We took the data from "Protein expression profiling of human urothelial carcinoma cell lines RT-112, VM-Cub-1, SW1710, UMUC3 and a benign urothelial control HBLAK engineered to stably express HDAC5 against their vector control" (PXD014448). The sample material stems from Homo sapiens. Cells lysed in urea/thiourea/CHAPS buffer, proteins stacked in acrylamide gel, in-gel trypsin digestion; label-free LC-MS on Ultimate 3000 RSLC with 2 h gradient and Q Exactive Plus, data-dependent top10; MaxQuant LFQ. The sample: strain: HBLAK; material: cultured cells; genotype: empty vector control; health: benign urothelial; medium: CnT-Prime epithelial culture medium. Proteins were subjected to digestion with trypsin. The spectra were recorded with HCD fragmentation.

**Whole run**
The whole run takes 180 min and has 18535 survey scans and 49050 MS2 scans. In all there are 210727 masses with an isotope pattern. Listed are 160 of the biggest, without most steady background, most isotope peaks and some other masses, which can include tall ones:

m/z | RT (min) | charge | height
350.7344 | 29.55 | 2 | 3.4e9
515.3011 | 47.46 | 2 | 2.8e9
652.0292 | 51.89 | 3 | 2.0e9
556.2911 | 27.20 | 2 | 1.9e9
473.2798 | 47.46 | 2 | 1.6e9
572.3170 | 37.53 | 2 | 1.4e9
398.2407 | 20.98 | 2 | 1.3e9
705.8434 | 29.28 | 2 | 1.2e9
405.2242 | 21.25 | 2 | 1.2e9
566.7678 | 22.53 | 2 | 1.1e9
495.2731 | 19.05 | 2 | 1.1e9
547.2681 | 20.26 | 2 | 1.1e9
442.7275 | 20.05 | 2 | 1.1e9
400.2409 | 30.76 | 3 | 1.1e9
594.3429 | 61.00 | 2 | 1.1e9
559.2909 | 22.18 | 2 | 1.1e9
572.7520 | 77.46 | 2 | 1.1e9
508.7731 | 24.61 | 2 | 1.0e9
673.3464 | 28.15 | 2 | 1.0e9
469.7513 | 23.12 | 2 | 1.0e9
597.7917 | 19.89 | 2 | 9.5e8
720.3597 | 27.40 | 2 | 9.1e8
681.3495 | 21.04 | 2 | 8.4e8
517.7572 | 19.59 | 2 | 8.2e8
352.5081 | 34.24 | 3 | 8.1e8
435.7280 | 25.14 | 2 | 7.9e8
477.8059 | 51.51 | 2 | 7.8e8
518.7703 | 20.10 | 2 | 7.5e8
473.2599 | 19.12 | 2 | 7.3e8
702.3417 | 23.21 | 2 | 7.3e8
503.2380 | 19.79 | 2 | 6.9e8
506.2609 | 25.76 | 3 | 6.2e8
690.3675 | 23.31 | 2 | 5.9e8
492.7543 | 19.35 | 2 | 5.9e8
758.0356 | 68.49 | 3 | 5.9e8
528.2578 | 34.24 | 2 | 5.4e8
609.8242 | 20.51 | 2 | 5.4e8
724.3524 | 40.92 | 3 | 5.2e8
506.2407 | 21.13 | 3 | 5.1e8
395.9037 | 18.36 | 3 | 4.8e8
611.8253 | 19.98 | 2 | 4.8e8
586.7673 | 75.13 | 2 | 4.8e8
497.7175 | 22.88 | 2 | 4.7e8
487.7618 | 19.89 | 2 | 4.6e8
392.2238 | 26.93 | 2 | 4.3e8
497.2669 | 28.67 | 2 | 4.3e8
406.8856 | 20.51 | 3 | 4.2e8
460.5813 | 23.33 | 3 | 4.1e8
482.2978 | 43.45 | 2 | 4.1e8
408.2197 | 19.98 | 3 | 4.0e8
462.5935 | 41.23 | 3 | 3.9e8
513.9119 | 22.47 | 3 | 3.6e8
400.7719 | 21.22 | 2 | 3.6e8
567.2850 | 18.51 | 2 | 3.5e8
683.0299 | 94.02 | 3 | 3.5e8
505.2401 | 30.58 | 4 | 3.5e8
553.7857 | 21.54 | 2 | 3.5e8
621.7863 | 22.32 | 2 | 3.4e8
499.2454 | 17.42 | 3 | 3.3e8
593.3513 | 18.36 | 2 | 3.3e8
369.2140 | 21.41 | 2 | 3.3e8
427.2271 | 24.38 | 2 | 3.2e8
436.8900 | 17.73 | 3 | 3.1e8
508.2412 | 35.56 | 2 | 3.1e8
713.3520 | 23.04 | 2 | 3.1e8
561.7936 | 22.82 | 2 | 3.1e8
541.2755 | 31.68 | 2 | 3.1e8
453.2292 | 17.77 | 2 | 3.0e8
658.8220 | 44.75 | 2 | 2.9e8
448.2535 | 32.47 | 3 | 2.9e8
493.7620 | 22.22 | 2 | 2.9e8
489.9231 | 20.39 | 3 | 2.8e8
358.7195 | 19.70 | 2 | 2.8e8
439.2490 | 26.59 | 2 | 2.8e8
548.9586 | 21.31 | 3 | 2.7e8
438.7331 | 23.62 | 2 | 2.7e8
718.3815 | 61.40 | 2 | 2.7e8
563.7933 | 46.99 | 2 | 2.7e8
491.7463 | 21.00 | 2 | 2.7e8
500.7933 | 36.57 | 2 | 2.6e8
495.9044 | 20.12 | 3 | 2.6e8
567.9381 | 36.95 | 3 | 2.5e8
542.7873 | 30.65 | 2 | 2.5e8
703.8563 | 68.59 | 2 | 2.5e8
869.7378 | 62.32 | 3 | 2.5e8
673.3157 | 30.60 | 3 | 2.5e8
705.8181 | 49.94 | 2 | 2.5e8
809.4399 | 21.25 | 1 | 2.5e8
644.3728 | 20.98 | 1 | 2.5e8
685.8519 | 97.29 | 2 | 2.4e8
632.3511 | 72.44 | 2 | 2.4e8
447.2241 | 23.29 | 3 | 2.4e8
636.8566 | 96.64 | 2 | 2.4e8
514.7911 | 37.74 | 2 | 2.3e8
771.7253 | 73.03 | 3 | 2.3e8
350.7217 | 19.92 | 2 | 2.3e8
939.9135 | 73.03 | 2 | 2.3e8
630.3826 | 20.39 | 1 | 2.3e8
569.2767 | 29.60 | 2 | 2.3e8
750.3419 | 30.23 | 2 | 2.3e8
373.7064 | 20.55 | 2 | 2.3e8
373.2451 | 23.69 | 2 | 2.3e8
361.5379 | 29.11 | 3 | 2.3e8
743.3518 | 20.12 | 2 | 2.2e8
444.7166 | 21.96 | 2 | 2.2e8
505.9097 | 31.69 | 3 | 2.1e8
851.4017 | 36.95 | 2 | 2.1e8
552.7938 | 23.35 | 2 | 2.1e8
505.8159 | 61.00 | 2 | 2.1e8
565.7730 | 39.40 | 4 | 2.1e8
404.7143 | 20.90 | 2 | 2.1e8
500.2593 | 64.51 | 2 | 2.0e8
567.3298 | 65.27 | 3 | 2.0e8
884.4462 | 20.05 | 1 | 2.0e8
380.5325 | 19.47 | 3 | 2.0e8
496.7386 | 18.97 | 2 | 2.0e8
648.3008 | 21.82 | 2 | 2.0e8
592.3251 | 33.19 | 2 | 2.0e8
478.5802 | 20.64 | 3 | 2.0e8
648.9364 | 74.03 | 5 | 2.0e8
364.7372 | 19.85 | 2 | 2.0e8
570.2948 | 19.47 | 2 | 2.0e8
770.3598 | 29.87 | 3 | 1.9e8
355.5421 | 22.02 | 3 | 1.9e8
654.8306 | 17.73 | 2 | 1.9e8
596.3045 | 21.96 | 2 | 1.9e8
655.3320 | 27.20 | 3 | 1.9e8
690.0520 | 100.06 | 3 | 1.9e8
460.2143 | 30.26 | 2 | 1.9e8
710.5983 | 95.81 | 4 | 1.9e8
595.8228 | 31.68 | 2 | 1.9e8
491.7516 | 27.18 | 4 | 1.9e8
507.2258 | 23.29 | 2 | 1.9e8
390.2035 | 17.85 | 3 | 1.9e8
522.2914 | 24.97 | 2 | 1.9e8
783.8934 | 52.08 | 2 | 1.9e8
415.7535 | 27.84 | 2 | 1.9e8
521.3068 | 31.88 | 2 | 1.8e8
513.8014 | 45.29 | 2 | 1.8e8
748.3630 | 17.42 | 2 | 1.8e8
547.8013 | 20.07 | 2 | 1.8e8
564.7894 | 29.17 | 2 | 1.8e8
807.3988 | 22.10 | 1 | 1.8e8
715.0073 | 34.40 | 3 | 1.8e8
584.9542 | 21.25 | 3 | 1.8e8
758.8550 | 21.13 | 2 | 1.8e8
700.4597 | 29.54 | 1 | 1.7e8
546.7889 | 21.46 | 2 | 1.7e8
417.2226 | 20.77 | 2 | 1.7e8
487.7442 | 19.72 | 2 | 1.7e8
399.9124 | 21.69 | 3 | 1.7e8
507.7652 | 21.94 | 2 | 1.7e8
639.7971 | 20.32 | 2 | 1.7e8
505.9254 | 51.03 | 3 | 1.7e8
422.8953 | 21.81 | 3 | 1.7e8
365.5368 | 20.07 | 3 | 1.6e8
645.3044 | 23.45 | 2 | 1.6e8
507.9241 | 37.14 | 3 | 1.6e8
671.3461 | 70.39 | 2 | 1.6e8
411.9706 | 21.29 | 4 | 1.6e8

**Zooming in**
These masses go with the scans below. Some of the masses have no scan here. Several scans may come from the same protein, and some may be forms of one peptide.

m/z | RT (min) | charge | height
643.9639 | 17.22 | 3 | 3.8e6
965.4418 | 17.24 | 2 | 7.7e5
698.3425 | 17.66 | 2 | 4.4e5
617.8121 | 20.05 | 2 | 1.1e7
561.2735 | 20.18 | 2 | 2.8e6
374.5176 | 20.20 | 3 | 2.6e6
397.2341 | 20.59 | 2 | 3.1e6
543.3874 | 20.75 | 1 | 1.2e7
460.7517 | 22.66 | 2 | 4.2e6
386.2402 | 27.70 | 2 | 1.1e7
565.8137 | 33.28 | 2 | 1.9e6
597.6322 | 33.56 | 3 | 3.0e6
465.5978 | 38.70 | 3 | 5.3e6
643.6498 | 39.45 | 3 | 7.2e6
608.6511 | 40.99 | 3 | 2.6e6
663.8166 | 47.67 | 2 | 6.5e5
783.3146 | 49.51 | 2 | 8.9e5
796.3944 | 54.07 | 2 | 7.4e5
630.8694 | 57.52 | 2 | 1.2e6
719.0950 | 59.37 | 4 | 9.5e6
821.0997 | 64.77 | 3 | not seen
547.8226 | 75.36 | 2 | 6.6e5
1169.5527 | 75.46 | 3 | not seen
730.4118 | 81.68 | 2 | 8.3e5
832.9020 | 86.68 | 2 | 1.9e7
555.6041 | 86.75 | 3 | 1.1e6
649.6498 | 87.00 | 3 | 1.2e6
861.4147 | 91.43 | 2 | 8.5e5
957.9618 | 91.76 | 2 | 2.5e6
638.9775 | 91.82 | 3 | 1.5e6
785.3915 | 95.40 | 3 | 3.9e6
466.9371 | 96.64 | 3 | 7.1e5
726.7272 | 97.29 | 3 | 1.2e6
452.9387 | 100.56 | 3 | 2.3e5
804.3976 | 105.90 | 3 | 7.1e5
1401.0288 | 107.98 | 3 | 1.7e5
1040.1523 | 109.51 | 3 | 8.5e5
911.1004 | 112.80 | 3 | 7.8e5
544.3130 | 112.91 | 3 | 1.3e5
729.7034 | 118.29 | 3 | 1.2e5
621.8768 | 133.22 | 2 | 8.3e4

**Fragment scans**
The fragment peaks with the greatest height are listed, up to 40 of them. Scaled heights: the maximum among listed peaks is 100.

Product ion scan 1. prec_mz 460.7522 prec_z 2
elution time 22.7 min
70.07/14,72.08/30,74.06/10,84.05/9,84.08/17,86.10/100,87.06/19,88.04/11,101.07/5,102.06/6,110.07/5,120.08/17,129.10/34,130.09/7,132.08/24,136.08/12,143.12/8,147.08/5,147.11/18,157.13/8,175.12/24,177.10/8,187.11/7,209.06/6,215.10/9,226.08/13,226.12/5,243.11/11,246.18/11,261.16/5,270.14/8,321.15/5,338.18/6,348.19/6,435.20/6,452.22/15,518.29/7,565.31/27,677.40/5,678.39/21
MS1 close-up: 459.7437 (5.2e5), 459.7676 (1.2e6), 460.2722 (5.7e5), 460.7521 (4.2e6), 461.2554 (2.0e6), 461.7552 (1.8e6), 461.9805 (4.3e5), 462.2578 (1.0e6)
Proposed peptide: NQLLNYR
Chance of being right: 0.99
Labelled peaks: y1+ = 175.12, y2+ = 338.18, y3+ = 452.22, y4+ = 565.31, y5+ = 678.39, b2+ = 243.11, y2-NH3+ = 321.15, y3-NH3+ = 435.20, b2-NH3+ = 226.08, a1+ = 87.06, Q-NH3 immonium = 84.05, L/I immonium = 86.10, Q immonium = 101.07, Y immonium = 136.08

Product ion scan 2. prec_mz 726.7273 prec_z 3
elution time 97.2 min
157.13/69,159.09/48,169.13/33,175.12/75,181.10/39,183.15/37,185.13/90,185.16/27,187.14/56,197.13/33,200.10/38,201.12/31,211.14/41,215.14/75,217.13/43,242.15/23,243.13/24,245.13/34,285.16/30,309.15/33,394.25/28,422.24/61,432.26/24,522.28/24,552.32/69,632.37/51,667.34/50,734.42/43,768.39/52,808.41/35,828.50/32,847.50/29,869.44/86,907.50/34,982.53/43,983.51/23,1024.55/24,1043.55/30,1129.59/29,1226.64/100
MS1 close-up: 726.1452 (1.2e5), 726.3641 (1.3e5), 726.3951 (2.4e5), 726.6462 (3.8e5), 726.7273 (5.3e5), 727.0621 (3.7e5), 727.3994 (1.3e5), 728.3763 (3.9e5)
Proposed peptide: no reliable match

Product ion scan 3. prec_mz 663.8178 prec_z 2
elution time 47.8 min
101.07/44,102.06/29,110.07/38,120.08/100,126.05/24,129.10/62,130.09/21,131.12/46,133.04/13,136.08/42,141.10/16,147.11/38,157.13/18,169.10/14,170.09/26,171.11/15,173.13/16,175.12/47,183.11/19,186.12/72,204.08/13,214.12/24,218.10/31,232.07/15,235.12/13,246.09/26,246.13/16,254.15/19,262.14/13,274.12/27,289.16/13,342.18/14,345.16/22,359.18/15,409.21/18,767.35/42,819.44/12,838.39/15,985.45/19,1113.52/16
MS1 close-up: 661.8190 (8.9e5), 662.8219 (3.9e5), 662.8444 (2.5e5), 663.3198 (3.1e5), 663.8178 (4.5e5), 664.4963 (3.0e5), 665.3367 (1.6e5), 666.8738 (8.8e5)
Proposed peptide: (+57.02)-GVQFAPFSTC(+57.02)R
Chance of being right: 0.55
Labelled peaks: y1+ = 175.12, y6+ = 767.35, y7+ = 838.39, y8+ = 985.45, y9+ = 1113.52, b2+ = 214.12, b3+ = 342.18, a2+ = 186.12, Q immonium = 101.07, F immonium = 120.08, C(cam) immonium = 133.04

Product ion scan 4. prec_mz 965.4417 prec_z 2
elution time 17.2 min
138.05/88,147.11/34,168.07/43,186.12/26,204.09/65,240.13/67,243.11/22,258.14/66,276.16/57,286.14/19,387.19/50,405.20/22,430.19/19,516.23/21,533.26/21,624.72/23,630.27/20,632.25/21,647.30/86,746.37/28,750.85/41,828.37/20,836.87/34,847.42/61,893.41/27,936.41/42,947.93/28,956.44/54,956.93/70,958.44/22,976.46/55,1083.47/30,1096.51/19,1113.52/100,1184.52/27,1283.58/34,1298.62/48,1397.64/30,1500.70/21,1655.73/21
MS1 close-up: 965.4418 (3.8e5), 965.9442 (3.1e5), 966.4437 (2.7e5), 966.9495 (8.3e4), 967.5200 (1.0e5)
Proposed peptide: GSLGDSDGKHETVNQEEK
Chance of being right: 0.99
Labelled peaks: y1+ = 147.11, y2+ = 276.16, y3+ = 405.20, y4+ = 533.26, y5+ = 647.30, y6+ = 746.37, y7+ = 847.42, y8+ = 976.46, y9+ = 1113.52, y11+ = 1298.62, y13+ = 1500.70, y13++ = 750.85, y15++ = 836.87, y16++ = 893.41, b3+ = 258.14, b5+ = 430.19, b7+ = 632.25, b11+ = 1083.47, b12+ = 1184.52, b13+ = 1283.58, b14+ = 1397.64, y3-H2O+ = 387.19, y4-NH3+ = 516.23, y5-NH3+ = 630.27, y8-H2O+ = 958.44, y15-NH3+ = 1655.73, y15-NH3++ = 828.37, b3-H2O+ = 240.13, b10-H2O+ = 936.41, prec-H2O++ = 956.44, prec-NH3++ = 956.93, int(GK) = 186.12, int(NQ) = 243.11, int(LGD) = 286.14

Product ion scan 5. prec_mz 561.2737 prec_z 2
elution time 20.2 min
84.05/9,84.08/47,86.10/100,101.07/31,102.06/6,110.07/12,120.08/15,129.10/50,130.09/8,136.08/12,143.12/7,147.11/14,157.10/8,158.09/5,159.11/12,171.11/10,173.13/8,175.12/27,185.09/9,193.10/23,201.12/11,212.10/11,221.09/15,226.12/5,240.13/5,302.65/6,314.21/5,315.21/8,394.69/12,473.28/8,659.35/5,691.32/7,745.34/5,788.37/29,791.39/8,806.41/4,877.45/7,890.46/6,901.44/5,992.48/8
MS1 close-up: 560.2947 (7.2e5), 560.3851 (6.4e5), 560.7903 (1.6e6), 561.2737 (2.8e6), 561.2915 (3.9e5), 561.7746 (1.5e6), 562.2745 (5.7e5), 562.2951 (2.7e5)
Proposed peptide: GYLPSHYER
Chance of being right: 0.99
Labelled peaks: y1+ = 175.12, y4++ = 302.65, y5+ = 691.32, y6+ = 788.37, y6++ = 394.69, b2+ = 221.09, y1-NH3+ = 158.09, a2+ = 193.10, int(PS-CO) = 157.10, int(PS) = 185.09, E-H2O immonium = 84.05, L/I immonium = 86.10, E immonium = 102.06, H immonium = 110.07, Y immonium = 136.08

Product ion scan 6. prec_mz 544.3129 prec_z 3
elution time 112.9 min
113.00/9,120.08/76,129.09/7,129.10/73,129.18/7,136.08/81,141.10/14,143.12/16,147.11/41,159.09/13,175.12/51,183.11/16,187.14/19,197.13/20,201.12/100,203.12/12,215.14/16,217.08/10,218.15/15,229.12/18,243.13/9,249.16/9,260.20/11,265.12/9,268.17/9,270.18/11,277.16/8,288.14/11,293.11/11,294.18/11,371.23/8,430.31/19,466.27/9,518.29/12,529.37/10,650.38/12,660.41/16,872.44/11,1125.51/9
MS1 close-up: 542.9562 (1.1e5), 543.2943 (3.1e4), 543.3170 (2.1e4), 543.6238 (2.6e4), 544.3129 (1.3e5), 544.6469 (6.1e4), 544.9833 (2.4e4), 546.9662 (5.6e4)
Proposed peptide: KLWDISEVMVGLLK
Chance of being right: 0.99
Labelled peaks: y1+ = 147.11, y2+ = 260.20, y3++ = 187.14, y4+ = 430.31, y5+ = 529.37, y6+ = 660.41, b7+ = 872.44, y1-H2O+ = 129.10, W immonium = 159.09

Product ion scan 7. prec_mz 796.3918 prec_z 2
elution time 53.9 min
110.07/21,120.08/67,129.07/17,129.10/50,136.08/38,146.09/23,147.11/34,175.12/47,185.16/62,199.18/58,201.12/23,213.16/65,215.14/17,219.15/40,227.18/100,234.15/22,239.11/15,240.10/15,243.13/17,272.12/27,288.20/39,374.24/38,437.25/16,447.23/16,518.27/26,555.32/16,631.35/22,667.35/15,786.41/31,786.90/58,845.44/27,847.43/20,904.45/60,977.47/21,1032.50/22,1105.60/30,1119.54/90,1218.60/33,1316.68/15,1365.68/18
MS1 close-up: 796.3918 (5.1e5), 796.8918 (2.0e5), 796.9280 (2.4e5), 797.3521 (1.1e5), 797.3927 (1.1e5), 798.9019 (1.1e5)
Proposed peptide: LVIEC(+57.02)GADC(+57.02)NILSK
Chance of being right: 0.90
Labelled peaks: y1+ = 147.11, y2+ = 234.15, y9+ = 977.47, b2+ = 213.16, y1-H2O+ = 129.10, a2+ = 185.16

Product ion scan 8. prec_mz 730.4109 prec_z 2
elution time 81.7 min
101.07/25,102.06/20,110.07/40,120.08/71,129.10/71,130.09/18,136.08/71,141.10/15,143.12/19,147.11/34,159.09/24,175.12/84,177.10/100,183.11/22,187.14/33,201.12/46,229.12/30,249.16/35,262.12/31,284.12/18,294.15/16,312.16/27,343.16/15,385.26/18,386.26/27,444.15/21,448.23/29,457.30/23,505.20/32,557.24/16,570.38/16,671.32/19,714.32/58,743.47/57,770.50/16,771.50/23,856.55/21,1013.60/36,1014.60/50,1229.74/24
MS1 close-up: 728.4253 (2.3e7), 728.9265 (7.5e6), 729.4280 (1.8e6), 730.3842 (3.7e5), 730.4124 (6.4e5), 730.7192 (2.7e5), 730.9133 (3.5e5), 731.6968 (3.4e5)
Proposed peptide: (+57.02)-FGNEVIPVTVTVK
Chance of being right: 0.35
Labelled peaks: y1+ = 147.11, y7+ = 743.47, y8+ = 856.55, b2+ = 262.12, b4+ = 505.20, y1-H2O+ = 129.10, y1-NH3+ = 130.09, a1+ = 177.10, int(NEV) = 343.16, E immonium = 102.06, F immonium = 120.08

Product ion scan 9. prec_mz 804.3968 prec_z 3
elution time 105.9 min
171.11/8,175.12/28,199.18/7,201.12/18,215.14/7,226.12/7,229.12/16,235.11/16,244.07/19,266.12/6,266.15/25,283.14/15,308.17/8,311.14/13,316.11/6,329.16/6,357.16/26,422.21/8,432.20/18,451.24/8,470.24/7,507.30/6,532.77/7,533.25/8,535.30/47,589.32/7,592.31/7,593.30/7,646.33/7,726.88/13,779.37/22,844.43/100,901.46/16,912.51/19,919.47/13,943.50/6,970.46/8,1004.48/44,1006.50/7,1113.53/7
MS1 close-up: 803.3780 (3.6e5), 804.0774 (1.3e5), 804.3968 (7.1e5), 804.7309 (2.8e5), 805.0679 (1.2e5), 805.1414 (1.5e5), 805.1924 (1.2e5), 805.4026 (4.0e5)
Proposed peptide: (+57.02)-HLGGIPWTYAEDAVPTLTPC(+57.02)R
Chance of being right: 0.60
Next best: H(+57.02)LGGIPWTYAEDAVPTLTPC(+57.02)R (prob. 0.10)
Labelled peaks, assuming the first: y1+ = 175.12, y3+ = 432.20, y4+ = 533.25, y5+ = 646.33, y7+ = 844.43, y8+ = 943.50, b2+ = 308.17, b4+ = 422.21, b5+ = 535.30, b8+ = 919.47, b8-H2O+ = 901.46, b8-H2O++ = 451.24, b9-H2O++ = 532.77, a5+ = 507.30, int(LG) = 171.11, int(TL) = 215.14, int(YA) = 235.11, int(AED) = 316.11

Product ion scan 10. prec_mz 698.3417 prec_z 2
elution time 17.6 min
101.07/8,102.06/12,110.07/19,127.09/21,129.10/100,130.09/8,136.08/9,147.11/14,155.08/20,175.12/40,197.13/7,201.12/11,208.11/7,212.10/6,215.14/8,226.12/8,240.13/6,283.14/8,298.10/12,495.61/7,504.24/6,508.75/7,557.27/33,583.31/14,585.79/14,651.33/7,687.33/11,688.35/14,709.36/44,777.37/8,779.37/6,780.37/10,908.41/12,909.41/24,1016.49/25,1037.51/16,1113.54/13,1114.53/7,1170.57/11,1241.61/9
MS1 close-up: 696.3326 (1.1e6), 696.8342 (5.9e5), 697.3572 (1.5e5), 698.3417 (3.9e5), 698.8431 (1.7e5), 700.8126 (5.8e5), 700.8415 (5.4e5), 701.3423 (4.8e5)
Proposed peptide: GPAGPP(+15.99)GHP(+15.99)GPP(+15.99)GPR
Chance of being right: 0.30
Labelled peaks: y1+ = 175.12, y7+ = 709.36, y10+ = 1016.49, y10++ = 508.75, y11+ = 1113.54, y11++ = 557.27, y12+ = 1170.57, y12++ = 585.79, y13+ = 1241.61, b2+ = 155.08, b3+ = 226.12, b4+ = 283.14, b8+ = 687.33, b3-H2O+ = 208.11, a2+ = 127.09, H immonium = 110.07

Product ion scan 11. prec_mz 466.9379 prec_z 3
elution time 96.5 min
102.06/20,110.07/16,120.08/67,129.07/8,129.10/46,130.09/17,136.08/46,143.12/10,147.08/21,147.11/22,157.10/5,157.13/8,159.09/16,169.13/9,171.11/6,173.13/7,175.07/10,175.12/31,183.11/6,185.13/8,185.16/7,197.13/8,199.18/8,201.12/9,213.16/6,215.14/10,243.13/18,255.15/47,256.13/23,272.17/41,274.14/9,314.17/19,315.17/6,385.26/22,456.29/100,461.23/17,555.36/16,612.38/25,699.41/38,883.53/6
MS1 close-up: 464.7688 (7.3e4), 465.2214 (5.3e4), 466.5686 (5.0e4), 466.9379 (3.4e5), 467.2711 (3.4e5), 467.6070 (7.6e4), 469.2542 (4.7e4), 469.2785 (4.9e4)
Proposed peptide: SSVLEALSGVALPR
Chance of being right: 0.99
Labelled peaks: y1+ = 175.12, y2+ = 272.17, y3+ = 385.26, y4+ = 456.29, y5+ = 555.36, y6+ = 612.38, y7+ = 699.41, y9+ = 883.53, b2+ = 175.07, b3+ = 274.14, y2-NH3+ = 255.15, b3-H2O+ = 256.13, a2+ = 147.08, int(GV-CO) = 129.10, int(VA-CO) = 143.12, int(GV) = 157.10, int(AL-CO) = 157.13, int(VA) = 171.11, int(LS-CO) = 173.13, int(LS-H2O) = 183.11, int(AL) = 185.13, int(VL-CO) = 185.16, int(LS) = 201.12, int(VL) = 213.16, int(LE-CO) = 215.14, int(LE) = 243.13, int(LEA) = 314.17, int(SGVA) = 315.17, E immonium = 102.06

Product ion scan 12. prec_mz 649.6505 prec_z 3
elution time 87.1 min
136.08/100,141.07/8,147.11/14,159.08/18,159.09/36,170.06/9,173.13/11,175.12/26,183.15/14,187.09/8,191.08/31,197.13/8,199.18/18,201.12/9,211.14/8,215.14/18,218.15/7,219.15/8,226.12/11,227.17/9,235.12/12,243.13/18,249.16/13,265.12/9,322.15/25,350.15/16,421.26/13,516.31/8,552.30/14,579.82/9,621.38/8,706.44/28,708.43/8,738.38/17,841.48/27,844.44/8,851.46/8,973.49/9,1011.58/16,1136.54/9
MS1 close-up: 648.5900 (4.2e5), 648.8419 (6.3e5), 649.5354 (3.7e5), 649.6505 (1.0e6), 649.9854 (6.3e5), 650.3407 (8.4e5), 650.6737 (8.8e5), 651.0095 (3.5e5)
Proposed peptide: IGLHSDSQEELWMFVR
Chance of being right: 0.90
Labelled peaks: y1+ = 175.12, y4+ = 552.30, y5+ = 738.38, y6+ = 851.46, b4+ = 421.26, W immonium = 159.09

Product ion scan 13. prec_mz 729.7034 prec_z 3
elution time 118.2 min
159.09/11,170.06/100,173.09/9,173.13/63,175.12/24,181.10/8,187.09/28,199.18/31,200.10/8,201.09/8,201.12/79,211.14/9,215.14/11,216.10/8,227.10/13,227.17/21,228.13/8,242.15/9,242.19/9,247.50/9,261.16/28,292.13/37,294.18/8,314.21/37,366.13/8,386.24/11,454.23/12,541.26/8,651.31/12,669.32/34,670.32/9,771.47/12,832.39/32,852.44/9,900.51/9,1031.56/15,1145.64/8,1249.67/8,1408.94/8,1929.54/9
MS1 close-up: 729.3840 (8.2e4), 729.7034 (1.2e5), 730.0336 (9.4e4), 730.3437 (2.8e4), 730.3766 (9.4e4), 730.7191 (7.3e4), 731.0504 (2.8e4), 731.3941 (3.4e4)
Proposed peptide: (+57.02)-APEVSQYIYQVYDSILKN
Chance of being right: 0.40
Labelled peaks: y2+ = 261.16, y7+ = 852.44, b4+ = 454.23, b5+ = 541.26, b6+ = 669.32, b7+ = 832.39, b6-H2O+ = 651.31

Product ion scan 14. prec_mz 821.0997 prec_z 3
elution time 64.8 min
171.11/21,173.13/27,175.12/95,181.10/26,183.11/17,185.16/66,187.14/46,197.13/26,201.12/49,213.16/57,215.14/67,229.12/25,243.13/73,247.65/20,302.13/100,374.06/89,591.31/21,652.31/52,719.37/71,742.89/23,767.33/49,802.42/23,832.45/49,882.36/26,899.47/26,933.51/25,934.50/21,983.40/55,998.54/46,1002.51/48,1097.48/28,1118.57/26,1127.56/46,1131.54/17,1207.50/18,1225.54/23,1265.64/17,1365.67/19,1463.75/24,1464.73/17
Proposed peptide: (+57.02)-VPTQPHAPIPTFGQTIQTTVDR
Chance of being right: 0.15
Next best: VPTQPH(+57.02)APIPTFGQTIQTTVDR (prob. 0.15)
Labelled peaks, assuming the first: y1+ = 175.12, y5+ = 591.31, y6+ = 719.37, y7+ = 832.45, y8+ = 933.51, y10+ = 1118.57, y11+ = 1265.64, y13+ = 1463.75, b9+ = 998.54

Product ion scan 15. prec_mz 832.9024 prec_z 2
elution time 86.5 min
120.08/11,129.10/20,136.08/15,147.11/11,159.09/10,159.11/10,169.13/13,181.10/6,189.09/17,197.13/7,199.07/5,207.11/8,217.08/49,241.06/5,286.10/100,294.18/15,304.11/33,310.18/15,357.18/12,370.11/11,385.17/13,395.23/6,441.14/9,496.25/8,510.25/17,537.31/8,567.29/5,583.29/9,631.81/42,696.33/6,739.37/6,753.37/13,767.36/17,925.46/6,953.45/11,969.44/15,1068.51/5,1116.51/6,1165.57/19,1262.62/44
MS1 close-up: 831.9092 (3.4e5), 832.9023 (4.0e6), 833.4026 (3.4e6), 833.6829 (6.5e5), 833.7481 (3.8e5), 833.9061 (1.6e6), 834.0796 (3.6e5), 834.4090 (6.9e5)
Proposed peptide: SESVPPVTDWAWYK
Chance of being right: 0.99
Labelled peaks: y1+ = 147.11, y2+ = 310.18, y3+ = 496.25, y4+ = 567.29, y5+ = 753.37, y7+ = 969.44, y8+ = 1068.51, y9+ = 1165.57, y9++ = 583.29, y10+ = 1262.62, y10++ = 631.81, b2+ = 217.08, b3+ = 304.11, y1-H2O+ = 129.10, b2-H2O+ = 199.07, b3-H2O+ = 286.10, b4-H2O+ = 385.17, a2+ = 189.09, int(VP-CO) = 169.13, int(VP) = 197.13, int(VPP) = 294.18, int(PPVT) = 395.23, int(PPVTD) = 510.25, Y immonium = 136.08, W immonium = 159.09

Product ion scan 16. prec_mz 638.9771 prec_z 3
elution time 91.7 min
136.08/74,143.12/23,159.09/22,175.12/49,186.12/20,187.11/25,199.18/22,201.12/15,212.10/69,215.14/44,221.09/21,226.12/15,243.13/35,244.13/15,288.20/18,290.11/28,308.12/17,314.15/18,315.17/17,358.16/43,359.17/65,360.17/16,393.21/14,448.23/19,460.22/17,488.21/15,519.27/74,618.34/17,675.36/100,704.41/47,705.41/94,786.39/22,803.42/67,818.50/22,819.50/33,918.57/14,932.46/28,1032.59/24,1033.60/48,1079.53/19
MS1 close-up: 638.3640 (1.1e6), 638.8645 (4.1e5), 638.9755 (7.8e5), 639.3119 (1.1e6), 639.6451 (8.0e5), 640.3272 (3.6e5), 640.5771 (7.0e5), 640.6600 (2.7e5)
Proposed peptide: YGSVAFPNFEQGVAC(+57.02)LR
Chance of being right: 0.99
Labelled peaks: y1+ = 175.12, y2+ = 288.20, y3+ = 448.23, y4+ = 519.27, y5+ = 618.34, y6+ = 675.36, y7+ = 803.42, y8+ = 932.46, y9+ = 1079.53, b2+ = 221.09, b3+ = 308.12, y7-NH3+ = 786.39, b3-H2O+ = 290.11, b5-H2O+ = 460.22, int(SV) = 187.11, int(PN) = 212.10, int(GSVA) = 315.17, int(PNFE) = 488.21, Y immonium = 136.08

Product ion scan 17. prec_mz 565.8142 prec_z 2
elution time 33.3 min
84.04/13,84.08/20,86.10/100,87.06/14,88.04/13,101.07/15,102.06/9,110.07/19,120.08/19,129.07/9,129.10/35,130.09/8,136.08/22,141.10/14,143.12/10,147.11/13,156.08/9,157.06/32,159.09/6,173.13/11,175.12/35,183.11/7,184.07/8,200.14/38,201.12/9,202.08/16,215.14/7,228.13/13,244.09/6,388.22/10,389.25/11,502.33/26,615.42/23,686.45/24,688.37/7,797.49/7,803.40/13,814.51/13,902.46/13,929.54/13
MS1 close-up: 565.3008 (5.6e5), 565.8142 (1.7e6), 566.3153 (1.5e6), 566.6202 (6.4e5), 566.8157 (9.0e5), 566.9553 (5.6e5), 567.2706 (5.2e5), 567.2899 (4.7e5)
Proposed peptide: (+57.02)-GSDQAIITLR
Chance of being right: 0.70
Labelled peaks: y1+ = 175.12, y3+ = 389.25, y4+ = 502.33, y5+ = 615.42, y6+ = 686.45, y7+ = 814.51, y8+ = 929.54, b2+ = 202.08, y7-NH3+ = 797.49, b2-H2O+ = 184.07, a1+ = 87.06, int(IT) = 215.14, int(DQ) = 244.09, Q-NH3 immonium = 84.04, L/I immonium = 86.10, D immonium = 88.04, Q immonium = 101.07

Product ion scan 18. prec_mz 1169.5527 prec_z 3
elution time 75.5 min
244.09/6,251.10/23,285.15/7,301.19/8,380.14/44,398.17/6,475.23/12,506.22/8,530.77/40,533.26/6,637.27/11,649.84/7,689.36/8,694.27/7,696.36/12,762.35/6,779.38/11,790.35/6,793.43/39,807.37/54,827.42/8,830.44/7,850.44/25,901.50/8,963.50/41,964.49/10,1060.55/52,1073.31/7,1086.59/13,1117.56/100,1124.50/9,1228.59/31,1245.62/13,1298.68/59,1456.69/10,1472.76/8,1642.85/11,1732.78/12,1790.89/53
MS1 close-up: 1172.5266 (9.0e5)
Proposed peptide: GHQGEQGLP(+15.99)GFSTSGSSSFGLNLQGPP(+15.99)GPP(+15.99)GPQGPK
Chance of being right: 0.30
Labelled peaks: y3+ = 301.19, y7+ = 696.36, y8+ = 793.43, y9+ = 850.44, y10+ = 963.50, y11+ = 1060.55, y11++ = 530.77, y12+ = 1117.56, y13+ = 1245.62, y15+ = 1472.76, y17+ = 1642.85, b6+ = 637.27, b8+ = 807.37, b11+ = 1124.50, y13-NH3+ = 1228.59, b8-NH3+ = 790.35, a8+ = 779.38, int(P(+15.99)GFST) = 506.22

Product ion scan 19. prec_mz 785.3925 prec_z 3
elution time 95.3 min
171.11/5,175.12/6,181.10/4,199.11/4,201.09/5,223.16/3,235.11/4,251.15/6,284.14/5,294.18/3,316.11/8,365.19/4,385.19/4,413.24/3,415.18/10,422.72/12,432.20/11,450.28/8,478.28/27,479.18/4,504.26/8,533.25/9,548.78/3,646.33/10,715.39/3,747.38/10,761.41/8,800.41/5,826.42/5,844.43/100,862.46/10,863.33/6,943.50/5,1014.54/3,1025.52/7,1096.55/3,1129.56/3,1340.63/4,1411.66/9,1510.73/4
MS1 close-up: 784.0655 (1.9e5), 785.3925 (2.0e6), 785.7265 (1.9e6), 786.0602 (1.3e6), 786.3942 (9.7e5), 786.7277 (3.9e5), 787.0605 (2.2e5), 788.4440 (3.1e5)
Proposed peptide: HLGGIPWTYAEDAVPTLTPC(+57.02)R
Chance of being right: 0.99
Labelled peaks: y1+ = 175.12, y3+ = 432.20, y4+ = 533.25, y5+ = 646.33, y6+ = 747.38, y7+ = 844.43, y7++ = 422.72, y8+ = 943.50, y9+ = 1014.54, y10+ = 1129.56, b2+ = 251.15, b4+ = 365.19, b5+ = 478.28, b7+ = 761.41, b8+ = 862.46, b9+ = 1025.52, b10+ = 1096.55, b10++ = 548.78, b12+ = 1340.63, b13+ = 1411.66, b14+ = 1510.73, y3-NH3+ = 415.18, y7-H2O+ = 826.42, b9-H2O++ = 504.26, a2+ = 223.16, a5+ = 450.28, int(LG) = 171.11, int(PT-H2O) = 181.10, int(PT) = 199.11, int(AE) = 201.09, int(YA) = 235.11, int(PW) = 284.14, int(AED) = 316.11, int(PWT) = 385.19, int(PTLT) = 413.24, int(YAED) = 479.18

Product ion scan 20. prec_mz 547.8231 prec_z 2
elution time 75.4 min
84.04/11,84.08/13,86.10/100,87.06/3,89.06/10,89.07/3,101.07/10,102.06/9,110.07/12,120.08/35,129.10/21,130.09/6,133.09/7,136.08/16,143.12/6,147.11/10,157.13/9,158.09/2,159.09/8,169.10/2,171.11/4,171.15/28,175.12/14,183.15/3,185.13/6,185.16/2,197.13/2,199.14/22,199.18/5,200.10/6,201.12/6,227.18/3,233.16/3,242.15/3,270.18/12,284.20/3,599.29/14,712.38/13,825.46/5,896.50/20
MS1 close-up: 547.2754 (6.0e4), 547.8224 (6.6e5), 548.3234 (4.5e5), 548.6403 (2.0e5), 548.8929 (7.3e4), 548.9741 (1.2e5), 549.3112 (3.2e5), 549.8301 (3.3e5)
Proposed peptide: VVALLGFGYR
Chance of being right: 0.99
Labelled peaks: y1+ = 175.12, y5+ = 599.29, y6+ = 712.38, y7+ = 825.46, y8+ = 896.50, b2+ = 199.14, b3+ = 270.18, y1-NH3+ = 158.09, a2+ = 171.15, int(VA-CO) = 143.12, int(AL-CO) = 157.13, int(VA) = 171.11, int(AL) = 185.13, int(LL-CO) = 199.18, int(LL) = 227.18, int(VAL) = 284.20, L/I immonium = 86.10, F immonium = 120.08, Y immonium = 136.08

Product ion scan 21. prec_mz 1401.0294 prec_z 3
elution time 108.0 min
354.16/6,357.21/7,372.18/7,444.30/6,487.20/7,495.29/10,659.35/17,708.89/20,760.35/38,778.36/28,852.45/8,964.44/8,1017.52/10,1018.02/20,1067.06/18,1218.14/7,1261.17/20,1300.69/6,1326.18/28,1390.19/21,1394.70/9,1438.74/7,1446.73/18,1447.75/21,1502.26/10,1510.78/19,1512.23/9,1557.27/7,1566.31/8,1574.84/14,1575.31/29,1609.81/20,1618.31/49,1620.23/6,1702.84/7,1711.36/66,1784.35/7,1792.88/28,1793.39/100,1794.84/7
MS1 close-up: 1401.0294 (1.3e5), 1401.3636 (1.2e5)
Proposed peptide: EELDKYWSQQIEESTTVVTTQSAEVGAAETTLTELRR via the M+2 peak
Chance of being right: 0.90
Labelled peaks: y3+ = 444.30, y8++ = 495.29, y12++ = 659.35, y13++ = 708.89, y16++ = 852.45, y19++ = 1017.52, y20++ = 1067.06, y24++ = 1261.17, y26++ = 1390.19, y27++ = 1446.73, y28++ = 1510.78, y30++ = 1618.31, y31++ = 1711.36, y32++ = 1792.88, b3+ = 372.18, b4+ = 487.20, b6+ = 778.36, b7+ = 964.44, y12-NH3+ = 1300.69, y28-NH3++ = 1502.26, y29-NH3++ = 1566.31, y30-NH3++ = 1609.81, y31-NH3++ = 1702.84, y32-NH3++ = 1784.35, b3-H2O+ = 354.16, b6-H2O+ = 760.35, prec-NH3+++ = 1394.70, int(LDK) = 357.21, y19++ isotope = 1018.02, y32++ isotope = 1793.39

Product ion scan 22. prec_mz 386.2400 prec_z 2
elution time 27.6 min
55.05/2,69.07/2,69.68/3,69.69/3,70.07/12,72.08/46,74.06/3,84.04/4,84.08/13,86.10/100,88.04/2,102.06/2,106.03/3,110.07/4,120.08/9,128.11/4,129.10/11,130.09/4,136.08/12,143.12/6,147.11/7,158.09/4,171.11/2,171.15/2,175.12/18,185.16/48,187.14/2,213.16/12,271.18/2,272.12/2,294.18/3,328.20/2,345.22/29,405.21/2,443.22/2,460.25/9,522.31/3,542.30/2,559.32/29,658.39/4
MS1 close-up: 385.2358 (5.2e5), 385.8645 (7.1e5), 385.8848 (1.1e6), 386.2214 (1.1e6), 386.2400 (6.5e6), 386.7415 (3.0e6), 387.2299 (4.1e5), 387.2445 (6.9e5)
Proposed peptide: LVVDGLR
Chance of being right: 0.99
Labelled peaks: y1+ = 175.12, y3+ = 345.22, y4+ = 460.25, y5+ = 559.32, y6+ = 658.39, b2+ = 213.16, y1-NH3+ = 158.09, y2-NH3+ = 271.18, y3-NH3+ = 328.20, y4-NH3+ = 443.22, y5-NH3+ = 542.30, a2+ = 185.16, int(GL-CO) = 143.12, int(GL) = 171.11, int(VDG) = 272.12, V immonium = 72.08, L/I immonium = 86.10, D immonium = 88.04

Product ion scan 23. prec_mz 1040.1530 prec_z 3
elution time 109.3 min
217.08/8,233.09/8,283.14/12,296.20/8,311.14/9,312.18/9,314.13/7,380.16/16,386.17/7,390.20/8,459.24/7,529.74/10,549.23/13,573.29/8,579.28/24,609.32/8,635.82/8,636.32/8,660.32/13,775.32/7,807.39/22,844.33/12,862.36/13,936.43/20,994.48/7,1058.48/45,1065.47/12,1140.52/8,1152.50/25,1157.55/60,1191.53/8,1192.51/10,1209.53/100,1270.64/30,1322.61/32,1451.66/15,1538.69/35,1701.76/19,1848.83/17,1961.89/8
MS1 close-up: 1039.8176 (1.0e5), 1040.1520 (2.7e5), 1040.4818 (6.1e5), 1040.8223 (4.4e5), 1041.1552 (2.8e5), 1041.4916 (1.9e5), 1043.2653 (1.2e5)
Proposed peptide: YPSSNPESPVVIFYSEIGSEEFSNFHR
Chance of being right: 0.60
Next best: PYSSNPESPVVIFYSEIGSEEFSNFHR (prob. 0.35)
Labelled peaks, assuming the first: y2+ = 312.18, y3+ = 459.24, y4+ = 573.29, y5+ = 660.32, y6+ = 807.39, y7+ = 936.43, y8+ = 1065.47, y9+ = 1152.50, y10+ = 1209.53, y11+ = 1322.61, y12+ = 1451.66, y13+ = 1538.69, y14+ = 1701.76, y15+ = 1848.83, y16+ = 1961.89, b5+ = 549.23, b7+ = 775.32, b8+ = 862.36, b10+ = 1058.48, b11+ = 1157.55, b12+ = 1270.64, y10-H2O+ = 1191.53, y10-NH3+ = 1192.51, b11-NH3+ = 1140.52, int(ES) = 217.08, int(FY-CO) = 283.14, int(PVV) = 296.20, int(FY) = 311.14, int(PES) = 314.13, int(PSSN) = 386.17, int(PESPVV) = 609.32

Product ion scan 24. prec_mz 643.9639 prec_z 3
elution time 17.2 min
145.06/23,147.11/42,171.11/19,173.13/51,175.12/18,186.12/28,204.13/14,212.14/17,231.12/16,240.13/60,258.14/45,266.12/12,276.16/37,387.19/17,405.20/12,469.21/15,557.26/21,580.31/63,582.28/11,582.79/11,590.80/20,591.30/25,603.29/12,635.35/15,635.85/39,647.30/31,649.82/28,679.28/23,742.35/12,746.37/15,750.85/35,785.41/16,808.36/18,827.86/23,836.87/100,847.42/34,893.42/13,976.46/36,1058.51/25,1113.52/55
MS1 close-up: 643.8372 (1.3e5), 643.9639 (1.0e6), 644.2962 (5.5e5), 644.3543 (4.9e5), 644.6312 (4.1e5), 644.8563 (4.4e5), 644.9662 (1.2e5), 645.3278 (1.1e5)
Same neutral mass as scan 4, at another charge and at about the same time. The peaks in common include that scan's y5+, y6+, y7+, y8+, y9+, y13++, y15++ and y16++.
Proposed peptide: GSLGDSDGKHETVNQEEK
Chance of being right: 0.99
Labelled peaks: y1+ = 147.11, y2+ = 276.16, y3+ = 405.20, y5+ = 647.30, y6+ = 746.37, y7+ = 847.42, y8+ = 976.46, y9+ = 1113.52, y9++ = 557.26, y11++ = 649.82, y13++ = 750.85, y14++ = 808.36, y15++ = 836.87, y16++ = 893.42, b2+ = 145.06, b3+ = 258.14, b16++ = 827.86, y3-H2O+ = 387.19, b3-H2O+ = 240.13, int(LG) = 171.11, int(GK) = 186.12

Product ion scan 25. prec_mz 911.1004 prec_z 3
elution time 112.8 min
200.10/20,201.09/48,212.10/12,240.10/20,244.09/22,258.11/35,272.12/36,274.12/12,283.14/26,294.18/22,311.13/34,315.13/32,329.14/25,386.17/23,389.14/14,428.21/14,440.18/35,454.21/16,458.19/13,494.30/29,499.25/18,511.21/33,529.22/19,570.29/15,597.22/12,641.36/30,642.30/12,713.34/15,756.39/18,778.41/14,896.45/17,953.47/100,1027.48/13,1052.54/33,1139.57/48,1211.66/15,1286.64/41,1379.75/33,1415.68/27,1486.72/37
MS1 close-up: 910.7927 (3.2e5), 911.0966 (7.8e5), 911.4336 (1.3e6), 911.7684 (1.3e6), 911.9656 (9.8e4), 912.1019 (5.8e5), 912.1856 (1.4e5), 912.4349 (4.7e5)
Proposed peptide: none found

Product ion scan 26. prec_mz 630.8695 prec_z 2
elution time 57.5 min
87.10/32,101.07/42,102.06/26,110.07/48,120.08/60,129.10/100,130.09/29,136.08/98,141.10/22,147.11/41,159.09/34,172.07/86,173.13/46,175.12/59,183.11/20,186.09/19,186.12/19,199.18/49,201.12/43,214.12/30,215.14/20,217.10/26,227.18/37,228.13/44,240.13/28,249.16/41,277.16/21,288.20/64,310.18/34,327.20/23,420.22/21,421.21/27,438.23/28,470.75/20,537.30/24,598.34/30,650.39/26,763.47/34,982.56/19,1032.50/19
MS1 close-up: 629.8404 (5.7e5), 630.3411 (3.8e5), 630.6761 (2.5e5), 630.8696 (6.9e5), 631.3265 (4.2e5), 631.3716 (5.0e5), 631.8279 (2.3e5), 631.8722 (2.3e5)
Proposed peptide: GNINVILVQYK
Chance of being right: 0.99
Labelled peaks: y1+ = 147.11, y2+ = 310.18, y3+ = 438.23, y4+ = 537.30, y5+ = 650.39, y6+ = 763.47, b2+ = 172.07, y1-H2O+ = 129.10, y1-NH3+ = 130.09, y3-H2O+ = 420.22, y3-NH3+ = 421.21, int(INV) = 327.20, Q immonium = 101.07, Y immonium = 136.08

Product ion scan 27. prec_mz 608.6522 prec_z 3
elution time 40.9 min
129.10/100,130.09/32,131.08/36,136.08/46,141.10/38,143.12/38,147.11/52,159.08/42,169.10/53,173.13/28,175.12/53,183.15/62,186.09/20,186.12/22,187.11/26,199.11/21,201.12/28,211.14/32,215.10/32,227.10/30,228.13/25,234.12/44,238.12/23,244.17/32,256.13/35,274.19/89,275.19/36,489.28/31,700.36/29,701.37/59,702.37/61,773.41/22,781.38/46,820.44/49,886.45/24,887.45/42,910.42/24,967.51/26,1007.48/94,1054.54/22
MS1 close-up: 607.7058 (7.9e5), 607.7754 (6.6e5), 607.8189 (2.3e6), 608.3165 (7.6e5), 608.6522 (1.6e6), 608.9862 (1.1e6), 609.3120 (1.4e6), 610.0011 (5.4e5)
Proposed peptide: ASPASIAATSFSEDTLKK
Chance of being right: 0.90
Labelled peaks: y1+ = 147.11, y7+ = 820.44, y8+ = 967.51, y9+ = 1054.54, b2+ = 159.08, b3+ = 256.13, y1-H2O+ = 129.10, y1-NH3+ = 130.09, b3-H2O+ = 238.12, a2+ = 131.08, a3+ = 228.13

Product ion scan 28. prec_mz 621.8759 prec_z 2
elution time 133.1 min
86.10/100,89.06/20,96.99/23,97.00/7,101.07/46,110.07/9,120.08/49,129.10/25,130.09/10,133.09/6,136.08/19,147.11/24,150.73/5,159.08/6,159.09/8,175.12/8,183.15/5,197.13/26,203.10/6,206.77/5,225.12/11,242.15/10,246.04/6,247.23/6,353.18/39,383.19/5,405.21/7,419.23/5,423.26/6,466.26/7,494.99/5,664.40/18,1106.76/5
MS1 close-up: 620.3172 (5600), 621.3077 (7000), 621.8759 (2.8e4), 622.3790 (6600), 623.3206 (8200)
Proposed peptide: (-17.03)-QIQLLLQYLK
Chance of being right: 0.99
Labelled peaks: y1+ = 147.11, y3+ = 423.26, y5+ = 664.40, b2+ = 225.12, b3+ = 353.18, b4+ = 466.26, y1-H2O+ = 129.10, y1-NH3+ = 130.09, a2+ = 197.13, int(IQ) = 242.15, int(LQY) = 405.21, L/I immonium = 86.10, Q immonium = 101.07, Y immonium = 136.08

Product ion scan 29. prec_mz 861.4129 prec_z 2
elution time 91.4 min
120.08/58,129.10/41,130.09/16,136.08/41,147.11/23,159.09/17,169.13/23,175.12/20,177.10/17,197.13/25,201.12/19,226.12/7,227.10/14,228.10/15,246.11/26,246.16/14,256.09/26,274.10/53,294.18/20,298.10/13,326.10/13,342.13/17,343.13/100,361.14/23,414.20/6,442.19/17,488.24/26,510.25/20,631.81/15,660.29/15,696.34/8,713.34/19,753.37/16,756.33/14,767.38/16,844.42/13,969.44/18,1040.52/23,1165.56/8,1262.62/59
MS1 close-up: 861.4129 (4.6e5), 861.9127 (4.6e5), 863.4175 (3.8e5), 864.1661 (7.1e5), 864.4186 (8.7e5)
Compared with scan 15, this peptide measures about 57.02 Da heavier. The peaks in common include scan 15's y1+, y9+, y10+ and y10++. Moved by the same mass: scan 15's b2+ to 274.10, b3+ to 361.14.
Proposed peptide: (+57.02)-SESVPPVTDWAWYK
Chance of being right: 0.70
Labelled peaks: y1+ = 147.11, y9+ = 1165.56, y10+ = 1262.62, y10++ = 631.81, b2+ = 274.10, b3+ = 361.14, b7+ = 753.37, b9+ = 969.44, y1-H2O+ = 129.10, y1-NH3+ = 130.09, b2-H2O+ = 256.09, b3-H2O+ = 343.13, b4-H2O+ = 442.19, a2+ = 246.11, int(VP-CO) = 169.13, int(VP) = 197.13, int(VT) = 201.12, int(VPP) = 294.18, int(PPVTD) = 510.25, Y immonium = 136.08, W immonium = 159.09

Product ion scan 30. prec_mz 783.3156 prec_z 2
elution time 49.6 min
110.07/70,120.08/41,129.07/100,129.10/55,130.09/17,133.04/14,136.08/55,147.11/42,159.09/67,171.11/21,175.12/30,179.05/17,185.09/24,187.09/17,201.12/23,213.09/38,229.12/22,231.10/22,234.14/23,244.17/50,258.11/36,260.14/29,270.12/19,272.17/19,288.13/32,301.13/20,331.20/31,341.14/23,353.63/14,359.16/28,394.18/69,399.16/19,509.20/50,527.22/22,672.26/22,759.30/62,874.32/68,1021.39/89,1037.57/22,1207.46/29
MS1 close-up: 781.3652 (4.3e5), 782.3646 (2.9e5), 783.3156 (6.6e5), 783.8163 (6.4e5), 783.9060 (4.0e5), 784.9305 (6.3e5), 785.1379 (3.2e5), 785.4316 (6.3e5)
Proposed peptide: GAETWFDSYDC(+57.02)SK
Chance of being right: 0.99
Labelled peaks: y1+ = 147.11, y2+ = 234.14, y3+ = 394.18, y4+ = 509.20, y5+ = 672.26, y6+ = 759.30, y7+ = 874.32, y8+ = 1021.39, y9+ = 1207.46, b2+ = 129.07, b3+ = 258.11, b4+ = 359.16, y1-H2O+ = 129.10, y1-NH3+ = 130.09, b4-H2O+ = 341.14, b5-H2O+ = 527.22, int(ET-H2O) = 213.09, int(ET) = 231.10, int(TW-CO) = 260.14, int(TW-H2O) = 270.12, int(TW) = 288.13, F immonium = 120.08, C(cam) immonium = 133.04, Y immonium = 136.08, W immonium = 159.09

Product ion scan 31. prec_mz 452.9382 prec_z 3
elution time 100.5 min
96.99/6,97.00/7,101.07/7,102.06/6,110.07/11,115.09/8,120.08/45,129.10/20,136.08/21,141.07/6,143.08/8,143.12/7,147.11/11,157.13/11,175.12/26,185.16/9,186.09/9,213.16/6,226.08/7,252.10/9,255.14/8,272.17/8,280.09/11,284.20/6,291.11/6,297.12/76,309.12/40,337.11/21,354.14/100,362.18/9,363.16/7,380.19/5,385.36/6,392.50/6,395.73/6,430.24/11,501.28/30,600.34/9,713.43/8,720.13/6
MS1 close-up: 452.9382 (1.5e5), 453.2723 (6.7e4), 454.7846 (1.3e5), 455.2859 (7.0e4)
Proposed peptide: AAAFLAVLVASAPR
Chance of being right: 0.99
Labelled peaks: y1+ = 175.12, y2+ = 272.17, y4+ = 430.24, y5+ = 501.28, y6+ = 600.34, y7+ = 713.43, b2+ = 143.08, y2-NH3+ = 255.14, a2+ = 115.09, int(LAV) = 284.20, F immonium = 120.08

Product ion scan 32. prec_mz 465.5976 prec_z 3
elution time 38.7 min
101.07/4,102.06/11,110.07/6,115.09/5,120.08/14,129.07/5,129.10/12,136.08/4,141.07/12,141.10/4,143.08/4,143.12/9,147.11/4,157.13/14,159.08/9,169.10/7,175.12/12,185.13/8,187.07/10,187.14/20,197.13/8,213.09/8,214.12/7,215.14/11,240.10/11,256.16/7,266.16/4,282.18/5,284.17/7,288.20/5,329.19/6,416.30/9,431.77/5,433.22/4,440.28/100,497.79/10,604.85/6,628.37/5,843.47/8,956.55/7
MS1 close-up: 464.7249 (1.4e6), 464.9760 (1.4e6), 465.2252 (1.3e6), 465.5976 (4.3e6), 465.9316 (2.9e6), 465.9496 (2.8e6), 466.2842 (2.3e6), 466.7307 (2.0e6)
Proposed peptide: ADTLDPALLRPGR
Chance of being right: 0.90
Labelled peaks: y1+ = 175.12, y3+ = 329.19, y8++ = 440.28, y9++ = 497.79, y11++ = 604.85, b2+ = 187.07, y8-NH3++ = 431.77, a2+ = 159.08, int(PAL) = 282.18
Probable co-eluting peptide: IAAAILNTPDLRK, charge 3, m/z 465.95; its peaks: y1+ = 147.11, b2+ = 185.13, b3+ = 256.16, y3+ = 416.30, y5+ = 628.37, y7+ = 843.47, y8+ = 956.55

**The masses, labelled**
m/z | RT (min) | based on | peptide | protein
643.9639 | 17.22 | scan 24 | GSLGDSDGKHETVNQEEK | EFNB1
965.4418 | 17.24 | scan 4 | GSLGDSDGKHETVNQEEK | EFNB1
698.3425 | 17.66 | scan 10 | GPAGPP(+15.99)GHP(+15.99)GPP(+15.99)GPR (only a guess) | COL17A1, if the peptide is right
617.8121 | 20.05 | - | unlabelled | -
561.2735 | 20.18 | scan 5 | GYLPSHYER | PRPF8
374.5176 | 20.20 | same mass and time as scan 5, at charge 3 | GYLPSHYER | PRPF8
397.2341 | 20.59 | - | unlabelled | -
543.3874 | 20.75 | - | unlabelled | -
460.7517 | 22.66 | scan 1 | NQLLNYR | LAMA3
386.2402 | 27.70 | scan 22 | LVVDGLR | LAMA3
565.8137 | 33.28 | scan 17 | (+57.02)-GSDQAIITLR (uncertain) | BSG, if the peptide is right
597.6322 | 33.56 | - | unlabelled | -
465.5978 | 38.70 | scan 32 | ADTLDPALLRPGR | PSMC4
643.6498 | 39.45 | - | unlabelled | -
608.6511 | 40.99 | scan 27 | ASPASIAATSFSEDTLKK | COL17A1
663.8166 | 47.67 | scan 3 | (+57.02)-GVQFAPFSTC(+57.02)R (uncertain) | AGPS, if the peptide is right
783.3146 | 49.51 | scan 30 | GAETWFDSYDC(+57.02)SK | CLN5
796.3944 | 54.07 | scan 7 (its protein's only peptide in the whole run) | LVIEC(+57.02)GADC(+57.02)NILSK | MPHOSPH8 (rests on one peptide)
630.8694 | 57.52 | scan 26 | GNINVILVQYK | IL1RAP
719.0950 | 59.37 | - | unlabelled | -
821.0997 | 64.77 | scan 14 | (+57.02)-VPTQPHAPIPTFGQTIQTTVDR (only a guess) | LAMA3, if the peptide is right
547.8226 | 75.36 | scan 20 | VVALLGFGYR | BAK1
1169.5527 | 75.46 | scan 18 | GHQGEQGLP(+15.99)GFSTSGSSSFGLNLQGPP(+15.99)GPP(+15.99)GPQGPK (only a guess) | COL17A1, if the peptide is right
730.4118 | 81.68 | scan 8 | (+57.02)-FGNEVIPVTVTVK (only a guess) | ACAT1, if the peptide is right
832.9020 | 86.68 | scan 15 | SESVPPVTDWAWYK | BSG
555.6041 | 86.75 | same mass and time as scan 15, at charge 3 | SESVPPVTDWAWYK | BSG
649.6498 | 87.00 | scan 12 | IGLHSDSQEELWMFVR | COL17A1
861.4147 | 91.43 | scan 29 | (+57.02)-SESVPPVTDWAWYK (uncertain) | BSG, if the peptide is right
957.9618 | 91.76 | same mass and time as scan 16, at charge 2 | YGSVAFPNFEQGVAC(+57.02)LR | AGPS
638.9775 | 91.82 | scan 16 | YGSVAFPNFEQGVAC(+57.02)LR | AGPS
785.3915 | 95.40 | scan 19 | HLGGIPWTYAEDAVPTLTPC(+57.02)R | UQCRC1
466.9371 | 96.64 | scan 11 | SSVLEALSGVALPR | MX2 (or a close relative)
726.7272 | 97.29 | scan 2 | unlabelled | -
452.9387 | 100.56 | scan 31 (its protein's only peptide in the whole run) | AAAFLAVLVASAPR | B3GALT6 (rests on one peptide)
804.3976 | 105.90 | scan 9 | (+57.02)-HLGGIPWTYAEDAVPTLTPC(+57.02)R (uncertain) | UQCRC1, if the peptide is right
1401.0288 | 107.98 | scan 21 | EELDKYWSQQIEESTTVVTTQSAEVGAAETTLTELRR via the M+2 peak | KRT18 (or a close relative)
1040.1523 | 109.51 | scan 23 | YPSSNPESPVVIFYSEIGSEEFSNFHR (uncertain) | UGGT1, if the peptide is right
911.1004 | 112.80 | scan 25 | unlabelled | -
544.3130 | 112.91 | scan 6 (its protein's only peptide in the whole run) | KLWDISEVMVGLLK | RDH14 (rests on one peptide)
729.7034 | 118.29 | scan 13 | (+57.02)-APEVSQYIYQVYDSILKN (only a guess) | AP2B1, if the peptide is right
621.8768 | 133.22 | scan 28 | (-17.03)-QIQLLLQYLK | INTS7

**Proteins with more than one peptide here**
- Scans 1 and 22: 2 peptides of Laminin subunit alpha-3 (LAMA3, Q16787). These scans cover residues 1872-1878 and 3082-3088 of its 3333 residues. Scan 14 may belong here too.
- Scans 12 and 27: 2 peptides of Collagen alpha-1(XVII) chain (COL17A1, Q9UMD9). These scans cover residues 373-390 and 538-553 of its 1497 residues. Scans 10 and 18 may belong here too.